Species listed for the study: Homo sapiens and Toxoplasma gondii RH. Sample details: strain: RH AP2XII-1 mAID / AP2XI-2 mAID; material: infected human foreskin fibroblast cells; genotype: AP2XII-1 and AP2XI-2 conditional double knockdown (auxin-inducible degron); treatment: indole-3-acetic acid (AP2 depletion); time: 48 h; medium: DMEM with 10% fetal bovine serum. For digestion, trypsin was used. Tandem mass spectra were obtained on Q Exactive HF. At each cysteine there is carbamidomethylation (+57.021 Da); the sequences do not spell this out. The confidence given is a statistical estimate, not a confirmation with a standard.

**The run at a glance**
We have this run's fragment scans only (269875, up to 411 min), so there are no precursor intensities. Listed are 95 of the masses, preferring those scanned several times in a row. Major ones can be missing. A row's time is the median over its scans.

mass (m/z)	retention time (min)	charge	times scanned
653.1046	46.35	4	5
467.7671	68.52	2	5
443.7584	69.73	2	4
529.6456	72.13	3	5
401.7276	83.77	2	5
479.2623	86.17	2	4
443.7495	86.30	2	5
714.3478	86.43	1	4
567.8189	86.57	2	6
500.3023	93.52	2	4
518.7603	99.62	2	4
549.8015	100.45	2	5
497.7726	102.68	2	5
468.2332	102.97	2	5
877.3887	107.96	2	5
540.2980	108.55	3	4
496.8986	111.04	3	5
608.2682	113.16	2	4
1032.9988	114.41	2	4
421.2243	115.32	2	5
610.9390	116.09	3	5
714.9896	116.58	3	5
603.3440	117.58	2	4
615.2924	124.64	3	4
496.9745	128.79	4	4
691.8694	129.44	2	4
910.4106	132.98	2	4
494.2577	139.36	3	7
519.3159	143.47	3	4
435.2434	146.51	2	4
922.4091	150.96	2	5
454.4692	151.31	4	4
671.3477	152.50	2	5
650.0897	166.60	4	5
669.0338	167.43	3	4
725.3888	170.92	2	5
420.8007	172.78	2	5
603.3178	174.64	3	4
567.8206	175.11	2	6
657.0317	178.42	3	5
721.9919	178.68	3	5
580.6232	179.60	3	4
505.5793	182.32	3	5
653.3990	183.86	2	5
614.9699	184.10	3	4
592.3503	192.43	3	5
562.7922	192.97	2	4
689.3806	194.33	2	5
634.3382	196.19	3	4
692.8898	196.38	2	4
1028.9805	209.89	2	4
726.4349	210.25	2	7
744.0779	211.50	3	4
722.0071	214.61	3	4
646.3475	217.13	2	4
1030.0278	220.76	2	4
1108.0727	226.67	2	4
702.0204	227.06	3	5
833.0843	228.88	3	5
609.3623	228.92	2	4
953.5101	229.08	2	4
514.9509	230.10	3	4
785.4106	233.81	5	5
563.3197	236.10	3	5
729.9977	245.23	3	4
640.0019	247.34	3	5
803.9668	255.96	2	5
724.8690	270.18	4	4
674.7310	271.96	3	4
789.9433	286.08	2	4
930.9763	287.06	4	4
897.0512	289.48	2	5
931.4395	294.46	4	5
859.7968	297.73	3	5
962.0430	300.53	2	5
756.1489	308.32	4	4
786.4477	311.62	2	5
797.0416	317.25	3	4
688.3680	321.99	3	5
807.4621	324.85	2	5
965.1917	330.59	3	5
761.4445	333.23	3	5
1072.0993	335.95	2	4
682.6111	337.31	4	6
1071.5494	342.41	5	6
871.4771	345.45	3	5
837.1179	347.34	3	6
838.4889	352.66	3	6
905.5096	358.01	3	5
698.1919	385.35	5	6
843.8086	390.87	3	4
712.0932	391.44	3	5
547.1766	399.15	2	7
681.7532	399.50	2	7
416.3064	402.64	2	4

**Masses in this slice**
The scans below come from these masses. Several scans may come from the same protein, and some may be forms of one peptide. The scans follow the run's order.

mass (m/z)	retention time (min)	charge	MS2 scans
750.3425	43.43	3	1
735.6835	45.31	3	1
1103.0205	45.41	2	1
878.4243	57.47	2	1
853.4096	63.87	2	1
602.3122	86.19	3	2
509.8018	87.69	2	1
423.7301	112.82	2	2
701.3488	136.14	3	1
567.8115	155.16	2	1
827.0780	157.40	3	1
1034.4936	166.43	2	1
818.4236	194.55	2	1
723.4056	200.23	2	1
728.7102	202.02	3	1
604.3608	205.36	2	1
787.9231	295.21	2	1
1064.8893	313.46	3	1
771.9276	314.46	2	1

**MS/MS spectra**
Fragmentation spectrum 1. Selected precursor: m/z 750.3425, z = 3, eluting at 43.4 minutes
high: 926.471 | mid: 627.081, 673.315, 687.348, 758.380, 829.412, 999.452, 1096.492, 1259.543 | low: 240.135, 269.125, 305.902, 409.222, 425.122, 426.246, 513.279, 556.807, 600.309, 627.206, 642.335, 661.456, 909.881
Fragment ions: PAA internal 240.135 | b3-H2O 269.125 | y4-NH3 409.222 | y4 426.246 | y5 513.279 | y6 600.309 | y7 687.348 | y8 758.380 | y9 829.412 | y10 926.471 | y24²⁺ 1096.492 | b15-CH4SO 1259.543
First choice: GTQTSATGSAGAGEM[+15.9949]PAASSSPPGR
Posterior probability: 0.90
Protein: Acetyl-CoA carboxylase ACC1 (TGRH88_000360, A0A7J6KFZ0, Toxoplasma gondii)

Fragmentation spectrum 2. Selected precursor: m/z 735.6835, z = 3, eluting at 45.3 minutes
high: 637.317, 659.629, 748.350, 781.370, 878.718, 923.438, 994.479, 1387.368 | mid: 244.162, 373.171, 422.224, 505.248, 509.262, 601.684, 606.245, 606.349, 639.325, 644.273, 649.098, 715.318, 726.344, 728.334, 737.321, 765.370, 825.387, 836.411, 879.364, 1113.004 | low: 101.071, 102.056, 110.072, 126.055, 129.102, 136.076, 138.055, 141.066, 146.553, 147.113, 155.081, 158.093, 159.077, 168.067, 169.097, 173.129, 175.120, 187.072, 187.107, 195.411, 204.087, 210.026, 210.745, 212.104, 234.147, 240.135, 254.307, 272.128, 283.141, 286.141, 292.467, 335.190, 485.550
Fragment ions: Imm-Q 101.071 | Imm-E 102.056 | y1-H2O 129.102 | y1 147.113 | GP internal 155.081 | a2 159.077 | VS-H2O internal 169.097 | b2 187.072 | VS internal 187.107 | GPG internal 212.104 | y2 234.147 | GPGA internal 283.141 | b3 286.141 | y3 335.190 | b4 373.171 | y4 422.224 | y5 509.262 | y7 637.317 | y8-NH3 748.350 | y8 765.370 | y18²⁺ 781.370 | y9 836.411 | y10 923.438 | y11 994.479
First choice: GEVSPSSPSTGPGAASAQGASSTSK
Posterior probability: 0.99
Protein: Acetyl-CoA carboxylase ACC1 (TGRH88_000360, A0A7J6KFZ0, Toxoplasma gondii)

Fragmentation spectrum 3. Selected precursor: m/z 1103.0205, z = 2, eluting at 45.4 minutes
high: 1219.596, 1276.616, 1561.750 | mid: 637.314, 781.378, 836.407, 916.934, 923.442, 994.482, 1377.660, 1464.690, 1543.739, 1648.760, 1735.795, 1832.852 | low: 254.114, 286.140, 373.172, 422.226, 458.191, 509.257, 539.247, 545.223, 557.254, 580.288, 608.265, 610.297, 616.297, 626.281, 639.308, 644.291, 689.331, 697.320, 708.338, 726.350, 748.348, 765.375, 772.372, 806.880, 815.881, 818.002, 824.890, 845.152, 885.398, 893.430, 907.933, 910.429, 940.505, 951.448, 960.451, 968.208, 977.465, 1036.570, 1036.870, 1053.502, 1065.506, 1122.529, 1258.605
Same neutral mass as scan 2, at another charge and at about the same time. Shared peaks include scan 2's y4, y5, y7, y8, y9, y10, y11 and y18²⁺.
Fragment ions: b3 286.140 | b4 373.172 | y4 422.226 | y5 509.257 | b6-H2O 539.247 | b6 557.254 | y6 580.288 | y14²⁺ 610.297 | a7 616.297 | b7-H2O 626.281 | y7 637.314 | b7 644.291 | y16²⁺ 689.331 | y8-NH3 748.348 | y8 765.375 | y18-H2O²⁺ 772.372 | y18²⁺ 781.378 | y19-H2O²⁺ 815.881 | y19²⁺ 824.890 | y9 836.407 | y21-H2O²⁺ 907.933 | y21²⁺ 916.934 | y10 923.442 | y22-H2O²⁺ 951.448 | y22²⁺ 960.451 | y11-NH3 977.465 | y11 994.482 | y12 1065.506 | y13 1122.529 | y14 1219.596 | y15-H2O 1258.605 | y15 1276.616 | y16 1377.660 | y17 1464.690 | y18-H2O 1543.739 | y18 1561.750 | y19 1648.760 | y20 1735.795 | y21 1832.852
First choice: GEVSPSSPSTGPGAASAQGASSTSK
Posterior probability: 0.99
Protein: Acetyl-CoA carboxylase ACC1 (TGRH88_000360, A0A7J6KFZ0, Toxoplasma gondii)

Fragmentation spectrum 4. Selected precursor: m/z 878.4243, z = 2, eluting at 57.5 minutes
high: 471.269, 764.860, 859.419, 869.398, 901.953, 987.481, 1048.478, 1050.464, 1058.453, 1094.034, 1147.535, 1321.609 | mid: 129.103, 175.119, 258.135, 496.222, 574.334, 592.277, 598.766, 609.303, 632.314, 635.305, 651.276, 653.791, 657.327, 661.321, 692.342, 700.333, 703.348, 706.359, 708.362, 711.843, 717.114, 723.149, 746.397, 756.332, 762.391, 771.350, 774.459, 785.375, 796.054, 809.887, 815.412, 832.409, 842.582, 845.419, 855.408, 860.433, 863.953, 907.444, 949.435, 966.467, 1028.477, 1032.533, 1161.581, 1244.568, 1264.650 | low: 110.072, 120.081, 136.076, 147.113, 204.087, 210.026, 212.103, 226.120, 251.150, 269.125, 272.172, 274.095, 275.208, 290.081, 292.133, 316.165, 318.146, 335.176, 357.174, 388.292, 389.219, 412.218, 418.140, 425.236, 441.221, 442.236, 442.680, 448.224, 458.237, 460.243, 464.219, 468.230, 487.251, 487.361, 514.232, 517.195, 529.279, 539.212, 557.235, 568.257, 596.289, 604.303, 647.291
Fragment ions: no assignments
First choice: unknown

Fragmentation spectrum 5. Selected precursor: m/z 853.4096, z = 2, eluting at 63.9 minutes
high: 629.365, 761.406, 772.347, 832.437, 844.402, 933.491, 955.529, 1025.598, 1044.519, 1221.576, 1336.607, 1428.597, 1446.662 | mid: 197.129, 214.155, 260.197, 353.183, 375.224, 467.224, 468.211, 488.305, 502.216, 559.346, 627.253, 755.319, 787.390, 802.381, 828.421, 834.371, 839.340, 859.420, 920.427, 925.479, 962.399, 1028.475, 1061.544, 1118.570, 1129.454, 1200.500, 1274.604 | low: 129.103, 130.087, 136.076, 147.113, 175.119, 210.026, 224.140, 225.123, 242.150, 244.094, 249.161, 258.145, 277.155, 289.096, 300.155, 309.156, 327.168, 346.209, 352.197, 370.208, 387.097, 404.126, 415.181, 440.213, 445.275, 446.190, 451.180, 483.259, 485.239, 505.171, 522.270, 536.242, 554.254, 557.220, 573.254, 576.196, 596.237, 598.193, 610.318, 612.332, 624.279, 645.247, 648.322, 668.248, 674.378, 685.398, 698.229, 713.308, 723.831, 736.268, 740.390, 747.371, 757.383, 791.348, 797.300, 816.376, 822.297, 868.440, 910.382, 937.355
Fragment ions: y1-H2O 129.103 | y1-NH3 130.087 | y1 147.113 | a2 214.155 | b2-H2O 224.140 | b2-NH3 225.123 | b2 242.150 | QD internal 244.094 | y2 260.197 | CQ internal 289.096 | DAI internal 300.155 | b3-H2O 352.197 | b3-NH3 353.183 | b3 370.208 | y3 375.224 | QDC internal 404.126 | DAID internal 415.181 | b4-H2O 467.224 | b4-NH3 468.211 | b4 485.239 | y4 488.305 | DCQT internal 505.171 | y10-H2O²⁺ 522.270 | y5 559.346 | b5-H2O 627.253 | y6 674.378 | y13-H2O²⁺ 723.831 | b6-H2O 755.319 | y7 761.406 | y8 832.437 | precursor-H2O²⁺ 844.402 | y9 933.491 | y10-NH3 1044.519 | y10 1061.544 | b10-H2O 1129.454 | b11-H2O 1200.500 | y11 1221.576 | y12 1336.607 | b13-H2O 1428.597 | y13-H2O 1446.662
First choice: QLQDCQTASDAIDLK
Posterior probability: 0.99
Protein: Acetyl-CoA carboxylase ACC1 (TGRH88_000360, A0A7J6KFZ0, Toxoplasma gondii)

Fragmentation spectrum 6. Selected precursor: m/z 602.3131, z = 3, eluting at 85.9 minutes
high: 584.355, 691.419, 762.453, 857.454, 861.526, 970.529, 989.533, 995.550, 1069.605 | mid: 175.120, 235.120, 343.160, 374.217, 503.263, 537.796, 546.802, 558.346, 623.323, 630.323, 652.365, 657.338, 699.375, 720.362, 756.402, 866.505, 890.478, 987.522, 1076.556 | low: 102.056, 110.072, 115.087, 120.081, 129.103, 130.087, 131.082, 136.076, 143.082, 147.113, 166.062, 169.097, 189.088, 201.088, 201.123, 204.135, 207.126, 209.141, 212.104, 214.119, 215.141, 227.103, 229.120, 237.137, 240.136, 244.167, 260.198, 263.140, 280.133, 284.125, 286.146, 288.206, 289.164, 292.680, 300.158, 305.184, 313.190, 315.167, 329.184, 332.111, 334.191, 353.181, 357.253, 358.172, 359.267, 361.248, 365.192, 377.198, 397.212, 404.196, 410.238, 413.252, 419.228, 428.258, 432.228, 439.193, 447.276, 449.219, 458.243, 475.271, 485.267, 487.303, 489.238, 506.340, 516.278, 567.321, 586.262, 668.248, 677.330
Fragment ions: Imm-E 102.056 | Imm-H 110.072 | a2 131.082 | y1 175.120 | y5²⁺ 292.680 | IAQ internal 313.190 | SED internal 332.111 | VPH internal 334.191 | y3 374.217 | DPIA internal 397.212 | PHVL internal 447.276 | DVPH internal 449.219 | y4 487.303 | y5-NH3 567.321 | y5 584.355 | y12²⁺ 652.365 | y6 699.375 | y7 756.402 | y8 857.454 | y9 970.529 | y10 1069.605
First choice: ASEDVPHVLTGDPIAQR
Posterior probability: 0.99
Protein: Acetyl-CoA carboxylase ACC1 (TGRH88_000360, A0A7J6KFZ0, Toxoplasma gondii)

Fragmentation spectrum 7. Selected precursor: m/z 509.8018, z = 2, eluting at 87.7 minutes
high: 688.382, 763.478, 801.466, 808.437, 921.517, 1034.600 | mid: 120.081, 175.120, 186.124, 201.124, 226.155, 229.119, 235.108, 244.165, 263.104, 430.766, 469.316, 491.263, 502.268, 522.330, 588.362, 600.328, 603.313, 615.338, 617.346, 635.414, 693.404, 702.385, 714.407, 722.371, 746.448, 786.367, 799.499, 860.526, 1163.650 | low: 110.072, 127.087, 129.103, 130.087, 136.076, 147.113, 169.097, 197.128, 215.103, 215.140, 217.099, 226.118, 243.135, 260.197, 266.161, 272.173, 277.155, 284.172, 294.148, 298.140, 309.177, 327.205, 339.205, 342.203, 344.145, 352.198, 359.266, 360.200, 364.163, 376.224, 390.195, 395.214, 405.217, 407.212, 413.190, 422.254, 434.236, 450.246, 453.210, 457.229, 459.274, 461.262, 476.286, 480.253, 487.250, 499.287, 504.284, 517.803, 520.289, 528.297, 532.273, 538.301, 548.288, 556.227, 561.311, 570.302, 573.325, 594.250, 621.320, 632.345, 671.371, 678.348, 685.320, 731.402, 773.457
Fragment ions: y1-H2O 129.103 | y1-NH3 130.087 | Imm-Y 136.076 | y1 147.113 | y2 260.197 | y3 359.266 | y7-NH3²⁺ 422.254 | y7²⁺ 430.766 | y8²⁺ 459.274 | y4 522.330 | y5 635.414 | y6-NH3 746.448 | y6 763.478 | y7 860.526
First choice: TGPQLYVLK
Posterior probability: 0.99
Protein: Acetyl-CoA carboxylase ACC1 (TGRH88_000360, A0A7J6KFZ0, Toxoplasma gondii)

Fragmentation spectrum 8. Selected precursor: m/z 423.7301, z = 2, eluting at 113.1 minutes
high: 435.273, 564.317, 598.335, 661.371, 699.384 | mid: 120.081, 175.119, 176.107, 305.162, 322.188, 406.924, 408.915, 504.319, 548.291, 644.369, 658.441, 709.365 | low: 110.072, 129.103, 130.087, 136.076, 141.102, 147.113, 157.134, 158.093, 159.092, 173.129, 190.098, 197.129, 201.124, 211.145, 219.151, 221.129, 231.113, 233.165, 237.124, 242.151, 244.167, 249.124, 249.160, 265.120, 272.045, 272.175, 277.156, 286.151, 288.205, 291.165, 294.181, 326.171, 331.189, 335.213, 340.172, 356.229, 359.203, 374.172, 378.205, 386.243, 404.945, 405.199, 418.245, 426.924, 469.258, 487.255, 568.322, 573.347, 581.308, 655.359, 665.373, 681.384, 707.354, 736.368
Fragment ions: Imm-F 120.081 | a2 158.093 | y1 175.119 | y2 288.205 | y5²⁺ 331.189 | PEF internal 374.172 | y3-NH3 418.245 | y3 435.273 | PEFI internal 487.255 | y4 564.317 | y5 661.371
First choice: ANPEFIR
Posterior probability: 0.98
Protein: Acetyl-CoA carboxylase ACC1 (TGRH88_000360, A0A7J6KFZ0, Toxoplasma gondii)

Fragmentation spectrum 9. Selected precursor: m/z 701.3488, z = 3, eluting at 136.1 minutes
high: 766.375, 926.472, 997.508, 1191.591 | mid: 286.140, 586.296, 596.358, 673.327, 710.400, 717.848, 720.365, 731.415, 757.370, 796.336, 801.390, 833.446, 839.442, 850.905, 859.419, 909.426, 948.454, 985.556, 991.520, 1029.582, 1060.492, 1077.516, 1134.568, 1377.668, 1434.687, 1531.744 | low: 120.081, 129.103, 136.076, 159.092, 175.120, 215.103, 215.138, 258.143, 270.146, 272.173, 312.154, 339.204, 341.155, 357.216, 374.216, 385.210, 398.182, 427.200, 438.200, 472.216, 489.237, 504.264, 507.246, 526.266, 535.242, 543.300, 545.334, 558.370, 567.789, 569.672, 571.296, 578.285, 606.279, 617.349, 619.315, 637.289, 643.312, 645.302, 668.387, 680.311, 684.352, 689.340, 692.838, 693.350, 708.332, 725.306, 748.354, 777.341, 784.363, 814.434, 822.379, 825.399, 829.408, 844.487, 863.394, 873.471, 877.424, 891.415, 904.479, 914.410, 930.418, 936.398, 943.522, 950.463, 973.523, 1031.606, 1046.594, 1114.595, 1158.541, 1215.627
Fragment ions: Imm-W 159.092 | y1 175.120 | b2 215.103 | a3 258.143 | y2 272.173 | b3 286.140 | a4 357.216 | b4 385.210 | PGWG internal 398.182 | PGWGH internal 535.242 | y10²⁺ 567.789 | b5 571.296 | y5 596.358 | PGWGHA internal 606.279 | y12²⁺ 689.340 | y6 710.400 | y13²⁺ 717.848 | y14-H2O²⁺ 757.370 | y14²⁺ 766.375 | y7 839.442 | y15-NH3²⁺ 850.905 | y15²⁺ 859.419 | y8 926.472 | b9-H2O 950.463 | y9 997.508 | y10 1134.568 | b11-H2O 1158.541 | y11 1191.591 | y12 1377.668 | y13 1434.687 | y14 1531.744
First choice: VDAVWPGWGHASENPNLPR
Posterior probability: 0.99
Protein: Acetyl-CoA carboxylase ACC1 (TGRH88_000360, A0A7J6KFZ0, Toxoplasma gondii)

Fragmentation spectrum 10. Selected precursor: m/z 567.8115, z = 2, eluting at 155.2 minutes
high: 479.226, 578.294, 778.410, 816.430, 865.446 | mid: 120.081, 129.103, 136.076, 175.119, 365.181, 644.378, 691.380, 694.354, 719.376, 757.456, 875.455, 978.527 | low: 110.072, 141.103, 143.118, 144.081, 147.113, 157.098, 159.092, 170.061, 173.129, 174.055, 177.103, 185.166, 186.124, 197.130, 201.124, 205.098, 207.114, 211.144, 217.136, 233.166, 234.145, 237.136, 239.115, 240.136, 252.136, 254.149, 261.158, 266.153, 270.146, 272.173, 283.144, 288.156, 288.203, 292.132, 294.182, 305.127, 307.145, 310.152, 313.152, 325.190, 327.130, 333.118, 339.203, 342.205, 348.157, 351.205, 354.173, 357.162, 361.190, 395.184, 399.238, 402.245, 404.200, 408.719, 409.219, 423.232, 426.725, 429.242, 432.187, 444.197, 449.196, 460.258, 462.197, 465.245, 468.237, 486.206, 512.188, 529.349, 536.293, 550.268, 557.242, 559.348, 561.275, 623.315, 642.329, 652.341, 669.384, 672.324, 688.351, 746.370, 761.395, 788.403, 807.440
Fragment ions: a2 129.103 | y1 147.113 | b2 157.098 | Imm-W 159.092 | IS-CO internal 173.129 | IS internal 201.124 | ISS-H2O internal 270.146 | ISS internal 288.156 | NW[+31.9898]-CO internal 305.127 | NW[+31.9898] internal 333.118 | b4-H2O 339.203 | y2-NH3 348.157 | y2 365.181 | VNW[+31.9898] internal 432.187 | y3-NH3 462.197 | y3 479.226 | y4 578.294 | y5 691.380 | y6 778.410 | y7 865.446 | y8 978.527
First choice: GVISSIVNW[+31.9898]K
Posterior probability: 0.90
Protein: Acetyl-CoA carboxylase ACC1 (TGRH88_000360, A0A7J6KFZ0, Toxoplasma gondii)

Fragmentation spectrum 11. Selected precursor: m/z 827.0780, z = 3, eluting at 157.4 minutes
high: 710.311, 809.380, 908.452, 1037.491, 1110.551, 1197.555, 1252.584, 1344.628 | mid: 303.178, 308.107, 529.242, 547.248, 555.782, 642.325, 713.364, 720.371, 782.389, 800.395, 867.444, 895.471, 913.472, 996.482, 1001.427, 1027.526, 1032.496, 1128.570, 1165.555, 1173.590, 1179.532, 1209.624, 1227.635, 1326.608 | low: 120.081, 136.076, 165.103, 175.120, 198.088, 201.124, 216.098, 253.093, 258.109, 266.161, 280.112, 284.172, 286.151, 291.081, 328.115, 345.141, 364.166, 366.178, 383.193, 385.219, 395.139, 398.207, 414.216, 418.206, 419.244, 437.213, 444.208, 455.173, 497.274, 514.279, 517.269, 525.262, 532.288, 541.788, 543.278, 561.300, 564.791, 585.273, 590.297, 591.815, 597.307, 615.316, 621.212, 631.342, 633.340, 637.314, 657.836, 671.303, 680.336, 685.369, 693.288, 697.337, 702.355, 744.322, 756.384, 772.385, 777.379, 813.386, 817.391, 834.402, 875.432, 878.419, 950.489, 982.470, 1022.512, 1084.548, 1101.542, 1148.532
Fragment ions: Imm-Y 136.076 | y1 175.120 | NT-H2O internal 198.088 | SL internal 201.124 | NT internal 216.098 | HD internal 253.093 | QE internal 258.109 | y2-NH3 286.151 | y2 303.178 | SQE internal 345.141 | IHD internal 366.178 | b3 414.216 | y3 418.206 | HDLA internal 437.213 | VSQE internal 444.208 | b4 529.242 | y4 547.248 | b10-H2O²⁺ 555.782 | b10²⁺ 564.791 | b5 642.325 | b12²⁺ 657.836 | a6 685.369 | y5-NH3 693.288 | y5 710.311 | b6 713.364 | b14-H2O²⁺ 777.379 | b7-H2O 782.389 | b7 800.395 | y6 809.380 | b8-H2O 895.471 | y7 908.452 | b8 913.472 | b18-H2O²⁺ 1022.512 | b9 1027.526 | y8 1037.491 | b10-H2O 1110.551 | b10 1128.570 | y9-NH3 1148.532 | y9 1165.555 | b11-H2O 1209.624 | b11 1227.635 | y10 1252.584
First choice: YIHDLASLNTVSQEVVYEDQR
Posterior probability: 0.99
Protein: Acetyl-CoA carboxylase ACC1 (TGRH88_000360, A0A7J6KFZ0, Toxoplasma gondii)
Probable second peptide in the scan: FCFSNEFSTFTHK [z=2] - y2 284.172 | b2 308.107 | y3 385.219 | b3 455.173 | y4 532.288 | y5 633.340 | y6 720.371 | y7 867.444 | y8 996.482 | y10 1197.555 | y11 1344.628

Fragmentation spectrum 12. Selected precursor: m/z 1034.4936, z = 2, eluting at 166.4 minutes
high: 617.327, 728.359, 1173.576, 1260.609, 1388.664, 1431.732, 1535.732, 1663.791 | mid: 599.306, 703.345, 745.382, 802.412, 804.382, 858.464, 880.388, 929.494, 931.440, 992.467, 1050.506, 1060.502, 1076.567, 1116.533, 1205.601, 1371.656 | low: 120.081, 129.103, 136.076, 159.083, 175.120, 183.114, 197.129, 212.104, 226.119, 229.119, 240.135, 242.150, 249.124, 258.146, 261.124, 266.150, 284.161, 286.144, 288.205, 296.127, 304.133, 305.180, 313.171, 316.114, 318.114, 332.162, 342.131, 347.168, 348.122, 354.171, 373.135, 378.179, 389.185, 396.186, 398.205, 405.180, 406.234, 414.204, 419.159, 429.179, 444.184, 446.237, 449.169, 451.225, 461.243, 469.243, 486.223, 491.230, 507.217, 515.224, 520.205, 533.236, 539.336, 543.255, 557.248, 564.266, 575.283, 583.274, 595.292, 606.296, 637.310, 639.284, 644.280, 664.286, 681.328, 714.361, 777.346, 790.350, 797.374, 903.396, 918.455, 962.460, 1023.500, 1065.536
Fragment ions: Imm-F 120.081 | y1 175.120 | EV internal 229.119 | b3-H2O 240.135 | b3 258.146 | GVM[+15.9949] internal 304.133 | y3 347.168 | b5-CH4SO 398.205 | b4 405.180 | b5-H2O 444.184 | y4 446.237 | b6-CH4SO 469.243 | EEVQ internal 486.223 | b6-H2O 515.224 | b6 533.236 | y5 575.283 | y6 703.345 | b8-H2O 790.350 | y7 802.412 | y8 931.440 | y9 1060.502 | y10 1173.576 | y11 1260.609 | y12-NH3 1371.656 | y12 1388.664 | y13 1535.732 | y15 1663.791
First choice: TGVM[+15.9949]GAFQSLEEVQEVGDR
Posterior probability: 0.99
Protein: Acetyl-CoA carboxylase ACC1 (TGRH88_000360, A0A7J6KFZ0, Toxoplasma gondii)

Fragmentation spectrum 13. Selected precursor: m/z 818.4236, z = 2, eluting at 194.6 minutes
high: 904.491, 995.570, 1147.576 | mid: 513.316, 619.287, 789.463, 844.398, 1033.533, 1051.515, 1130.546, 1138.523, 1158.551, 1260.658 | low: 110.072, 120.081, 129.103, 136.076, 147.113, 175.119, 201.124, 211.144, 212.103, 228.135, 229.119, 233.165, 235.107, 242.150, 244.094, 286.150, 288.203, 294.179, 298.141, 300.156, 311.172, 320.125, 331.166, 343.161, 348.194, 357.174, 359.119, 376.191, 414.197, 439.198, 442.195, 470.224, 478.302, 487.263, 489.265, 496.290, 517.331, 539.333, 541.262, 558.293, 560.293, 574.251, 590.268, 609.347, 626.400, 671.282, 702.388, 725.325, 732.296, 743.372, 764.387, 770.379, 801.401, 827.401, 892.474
Fragment ions: Imm-F 120.081 | Imm-Y 136.076 | y1 175.119 | a2 201.124 | LP internal 211.144 | IN internal 228.135 | b2 229.119 | IQ internal 242.150 | NE internal 244.094 | y2-NH3 286.150 | a3 348.194 | NED internal 359.119 | b3 376.191 | y4-NH3 496.290 | y4 513.316 | y5 626.400 | y6 789.463 | y7 904.491 | y8 1033.533 | y9-NH3 1130.546 | y9 1147.576 | y10 1260.658
First choice: IDFINEDYLPIQR
Posterior probability: 0.99
Protein: Acetyl-CoA carboxylase ACC1 (TGRH88_000360, A0A7J6KFZ0, Toxoplasma gondii)

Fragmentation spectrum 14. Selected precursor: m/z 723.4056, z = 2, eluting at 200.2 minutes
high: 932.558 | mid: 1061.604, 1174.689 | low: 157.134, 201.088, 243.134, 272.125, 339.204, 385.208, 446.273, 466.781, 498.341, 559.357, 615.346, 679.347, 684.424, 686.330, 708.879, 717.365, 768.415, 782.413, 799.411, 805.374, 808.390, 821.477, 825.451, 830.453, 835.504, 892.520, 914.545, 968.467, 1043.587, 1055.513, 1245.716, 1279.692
Fragment ions: b2 201.088 | LE internal 243.134 | b3 272.125 | b4 385.208 | y4 446.273 | y8²⁺ 466.781 | y5 559.357 | y7 835.504 | y8-H2O 914.545 | y8 932.558 | y9-H2O 1043.587 | y9 1061.604 | y10 1174.689 | y11 1245.716
First choice: EAALEPLYLSIAR
Posterior probability: 0.99
Protein: Acetyl-CoA carboxylase ACC1 (TGRH88_000360, A0A7J6KFZ0, Toxoplasma gondii)

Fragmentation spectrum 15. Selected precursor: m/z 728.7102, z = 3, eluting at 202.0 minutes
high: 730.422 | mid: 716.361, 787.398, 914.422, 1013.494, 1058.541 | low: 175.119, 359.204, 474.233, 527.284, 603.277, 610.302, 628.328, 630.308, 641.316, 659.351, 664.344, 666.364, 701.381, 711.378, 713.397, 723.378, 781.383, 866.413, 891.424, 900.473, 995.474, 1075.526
Fragment ions: y1 175.119 | y3 359.204 | y4 474.233 | b6 527.284 | y5 603.277 | y6 716.361 | b9-H2O 781.383 | y7 787.398 | y8 900.473 | b10 914.422 | b11-H2O 995.474 | b11 1013.494 | y10 1058.541
First choice: SPGSVVNTGDVLGTLALEDPSR
Posterior probability: 0.99
Protein: Acetyl-CoA carboxylase ACC1 (TGRH88_000360, A0A7J6KFZ0, Toxoplasma gondii)

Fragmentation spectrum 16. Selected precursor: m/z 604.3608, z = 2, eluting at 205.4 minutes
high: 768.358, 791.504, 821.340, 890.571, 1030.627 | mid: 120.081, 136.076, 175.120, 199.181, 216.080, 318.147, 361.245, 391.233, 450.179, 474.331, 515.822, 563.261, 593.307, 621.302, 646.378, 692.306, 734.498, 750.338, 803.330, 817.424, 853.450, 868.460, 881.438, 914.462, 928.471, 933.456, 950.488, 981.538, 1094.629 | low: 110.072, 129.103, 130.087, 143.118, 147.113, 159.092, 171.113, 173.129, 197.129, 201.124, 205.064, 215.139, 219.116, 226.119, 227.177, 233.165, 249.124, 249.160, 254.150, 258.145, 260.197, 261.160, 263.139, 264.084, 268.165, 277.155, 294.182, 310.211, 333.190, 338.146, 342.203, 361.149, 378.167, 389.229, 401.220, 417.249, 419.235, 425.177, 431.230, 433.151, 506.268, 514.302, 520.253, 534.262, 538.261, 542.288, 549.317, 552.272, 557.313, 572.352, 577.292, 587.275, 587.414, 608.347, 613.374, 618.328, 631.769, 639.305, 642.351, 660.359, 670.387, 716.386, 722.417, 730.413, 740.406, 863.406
Fragment ions: Imm-F 120.081 | y1-H2O 129.103 | y1-NH3 130.087 | a2 143.118 | y1 147.113 | b2 171.113 | b3-CH4SO 254.150 | y2 260.197 | b3 318.147 | y3 361.245 | VGFL internal 417.249 | y4 474.331 | b6-CH4SO 557.313 | y5 587.414 | b6 621.302 | b7-H2O 716.386 | y7 791.504 | y8 890.571 | y10-CH4SO 1030.627 | y10 1094.629
First choice: IGM[+15.9949]VGFLITLK
Posterior probability: 0.99
Protein: Acetyl-CoA carboxylase ACC1 (TGRH88_000360, A0A7J6KFZ0, Toxoplasma gondii)

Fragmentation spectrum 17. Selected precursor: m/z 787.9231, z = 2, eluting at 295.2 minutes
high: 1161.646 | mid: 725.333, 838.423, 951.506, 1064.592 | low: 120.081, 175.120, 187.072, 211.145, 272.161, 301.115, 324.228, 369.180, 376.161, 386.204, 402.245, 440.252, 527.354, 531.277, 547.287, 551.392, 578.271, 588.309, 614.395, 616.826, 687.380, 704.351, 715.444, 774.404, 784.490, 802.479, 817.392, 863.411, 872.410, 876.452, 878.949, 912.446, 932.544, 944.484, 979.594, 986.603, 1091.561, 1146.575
Fragment ions: Imm-F 120.081 | y1 175.120 | b2 187.072 | LP internal 211.145 | b3 301.115 | LPL internal 324.228 | y2-NH3 376.161 | y4 578.271 | y5 725.333 | y6 838.423 | y7 951.506 | y8 1064.592 | y9 1161.646
First choice: GENLPLIIFANW[+31.9898]R
Posterior probability: 0.90
Protein: Acetyl-CoA carboxylase ACC1 (TGRH88_000360, A0A7J6KFZ0, Toxoplasma gondii)

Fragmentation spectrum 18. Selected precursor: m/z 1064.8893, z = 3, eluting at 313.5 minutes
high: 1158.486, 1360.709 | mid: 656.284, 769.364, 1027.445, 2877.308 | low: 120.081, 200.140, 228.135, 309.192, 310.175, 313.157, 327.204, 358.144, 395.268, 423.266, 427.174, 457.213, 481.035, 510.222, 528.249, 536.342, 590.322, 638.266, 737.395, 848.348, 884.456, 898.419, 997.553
Fragment ions: Imm-F 120.081 | a2 200.140 | b2 228.135 | b3-H2O 309.192 | b3-NH3 310.175 | b3 327.204 | b4-NH3 423.266 | b5-NH3 536.342 | y5 590.322 | y6 737.395 | y7 884.456 | y8 997.553 | y11 1360.709
First choice: QVVLLGNDITFQGGSFGVPEHLFFTQVSR
Posterior probability: 0.90
Protein: Acetyl-CoA carboxylase ACC1 (TGRH88_000360, A0A7J6KFZ0, Toxoplasma gondii)

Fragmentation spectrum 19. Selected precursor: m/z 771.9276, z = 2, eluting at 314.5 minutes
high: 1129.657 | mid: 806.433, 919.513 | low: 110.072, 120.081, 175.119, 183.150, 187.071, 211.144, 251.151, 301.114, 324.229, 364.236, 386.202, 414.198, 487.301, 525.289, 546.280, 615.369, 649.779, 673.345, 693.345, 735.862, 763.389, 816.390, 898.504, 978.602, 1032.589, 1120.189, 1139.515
Compared with scan 17, this peptide measures about 31.99 Da lighter. Shared peaks include scan 17's b2, b3 and y1. Shifted by that mass: that scan's y4 to 546.280, y5 to 693.345, y6 to 806.433, y7 to 919.513, y8 to 1032.589.
Fragment ions: Imm-F 120.081 | y1 175.119 | LP-CO internal 183.150 | b2 187.071 | LP internal 211.144 | b3 301.114 | LPL internal 324.229 | a4 386.202 | b4 414.198 | y4 546.280 | y5 693.345 | y6 806.433 | y7 919.513 | y8 1032.589 | y9 1129.657
First choice: GENLPLIIFANWR
Posterior probability: 0.99
Protein: Acetyl-CoA carboxylase ACC1 (TGRH88_000360, A0A7J6KFZ0, Toxoplasma gondii)

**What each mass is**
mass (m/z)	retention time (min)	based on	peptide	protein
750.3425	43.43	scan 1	GTQTSATGSAGAGEM[+15.9949]PAASSSPPGR	Acetyl-CoA carboxylase ACC1 (A0A7J6KFZ0)
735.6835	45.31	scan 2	GEVSPSSPSTGPGAASAQGASSTSK	Acetyl-CoA carboxylase ACC1 (A0A7J6KFZ0)
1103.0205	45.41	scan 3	GEVSPSSPSTGPGAASAQGASSTSK	Acetyl-CoA carboxylase ACC1 (A0A7J6KFZ0)
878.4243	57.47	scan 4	unlabelled	-
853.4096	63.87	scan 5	QLQDCQTASDAIDLK	Acetyl-CoA carboxylase ACC1 (A0A7J6KFZ0)
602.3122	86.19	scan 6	ASEDVPHVLTGDPIAQR	Acetyl-CoA carboxylase ACC1 (A0A7J6KFZ0)
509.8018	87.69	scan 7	TGPQLYVLK	Acetyl-CoA carboxylase ACC1 (A0A7J6KFZ0)
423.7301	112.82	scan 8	ANPEFIR	Acetyl-CoA carboxylase ACC1 (A0A7J6KFZ0)
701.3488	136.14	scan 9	VDAVWPGWGHASENPNLPR	Acetyl-CoA carboxylase ACC1 (A0A7J6KFZ0)
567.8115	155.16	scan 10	GVISSIVNW[+31.9898]K	Acetyl-CoA carboxylase ACC1 (A0A7J6KFZ0)
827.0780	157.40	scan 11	YIHDLASLNTVSQEVVYEDQR	Acetyl-CoA carboxylase ACC1 (A0A7J6KFZ0)
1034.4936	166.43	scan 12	TGVM[+15.9949]GAFQSLEEVQEVGDR	Acetyl-CoA carboxylase ACC1 (A0A7J6KFZ0)
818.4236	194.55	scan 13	IDFINEDYLPIQR	Acetyl-CoA carboxylase ACC1 (A0A7J6KFZ0)
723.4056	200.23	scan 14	EAALEPLYLSIAR	Acetyl-CoA carboxylase ACC1 (A0A7J6KFZ0)
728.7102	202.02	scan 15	SPGSVVNTGDVLGTLALEDPSR	Acetyl-CoA carboxylase ACC1 (A0A7J6KFZ0)
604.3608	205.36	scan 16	IGM[+15.9949]VGFLITLK	Acetyl-CoA carboxylase ACC1 (A0A7J6KFZ0)
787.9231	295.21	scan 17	GENLPLIIFANW[+31.9898]R	Acetyl-CoA carboxylase ACC1 (A0A7J6KFZ0)
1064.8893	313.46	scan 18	QVVLLGNDITFQGGSFGVPEHLFFTQVSR	Acetyl-CoA carboxylase ACC1 (A0A7J6KFZ0)
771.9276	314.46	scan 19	GENLPLIIFANWR	Acetyl-CoA carboxylase ACC1 (A0A7J6KFZ0)

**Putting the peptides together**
- Scans 1, 2, 3, 5, 6, 7, 8, 9, 10, 11, 12, 13, 14, 15, 16, 17, 18 and 19: 16 peptides of Acetyl-CoA carboxylase ACC1 (TGRH88_000360, A0A7J6KFZ0, Toxoplasma gondii). These scans cover residues 372-378, 410-428, 694-706, 866-886, 894-902, 1011-1032, 1353-1371, 1521-1545, 1703-1719, 1793-1817, 1937-1947, 1956-1984, 2318-2330, 2433-2447, 2454-2466 and 2482-2491 of its 2600 residues.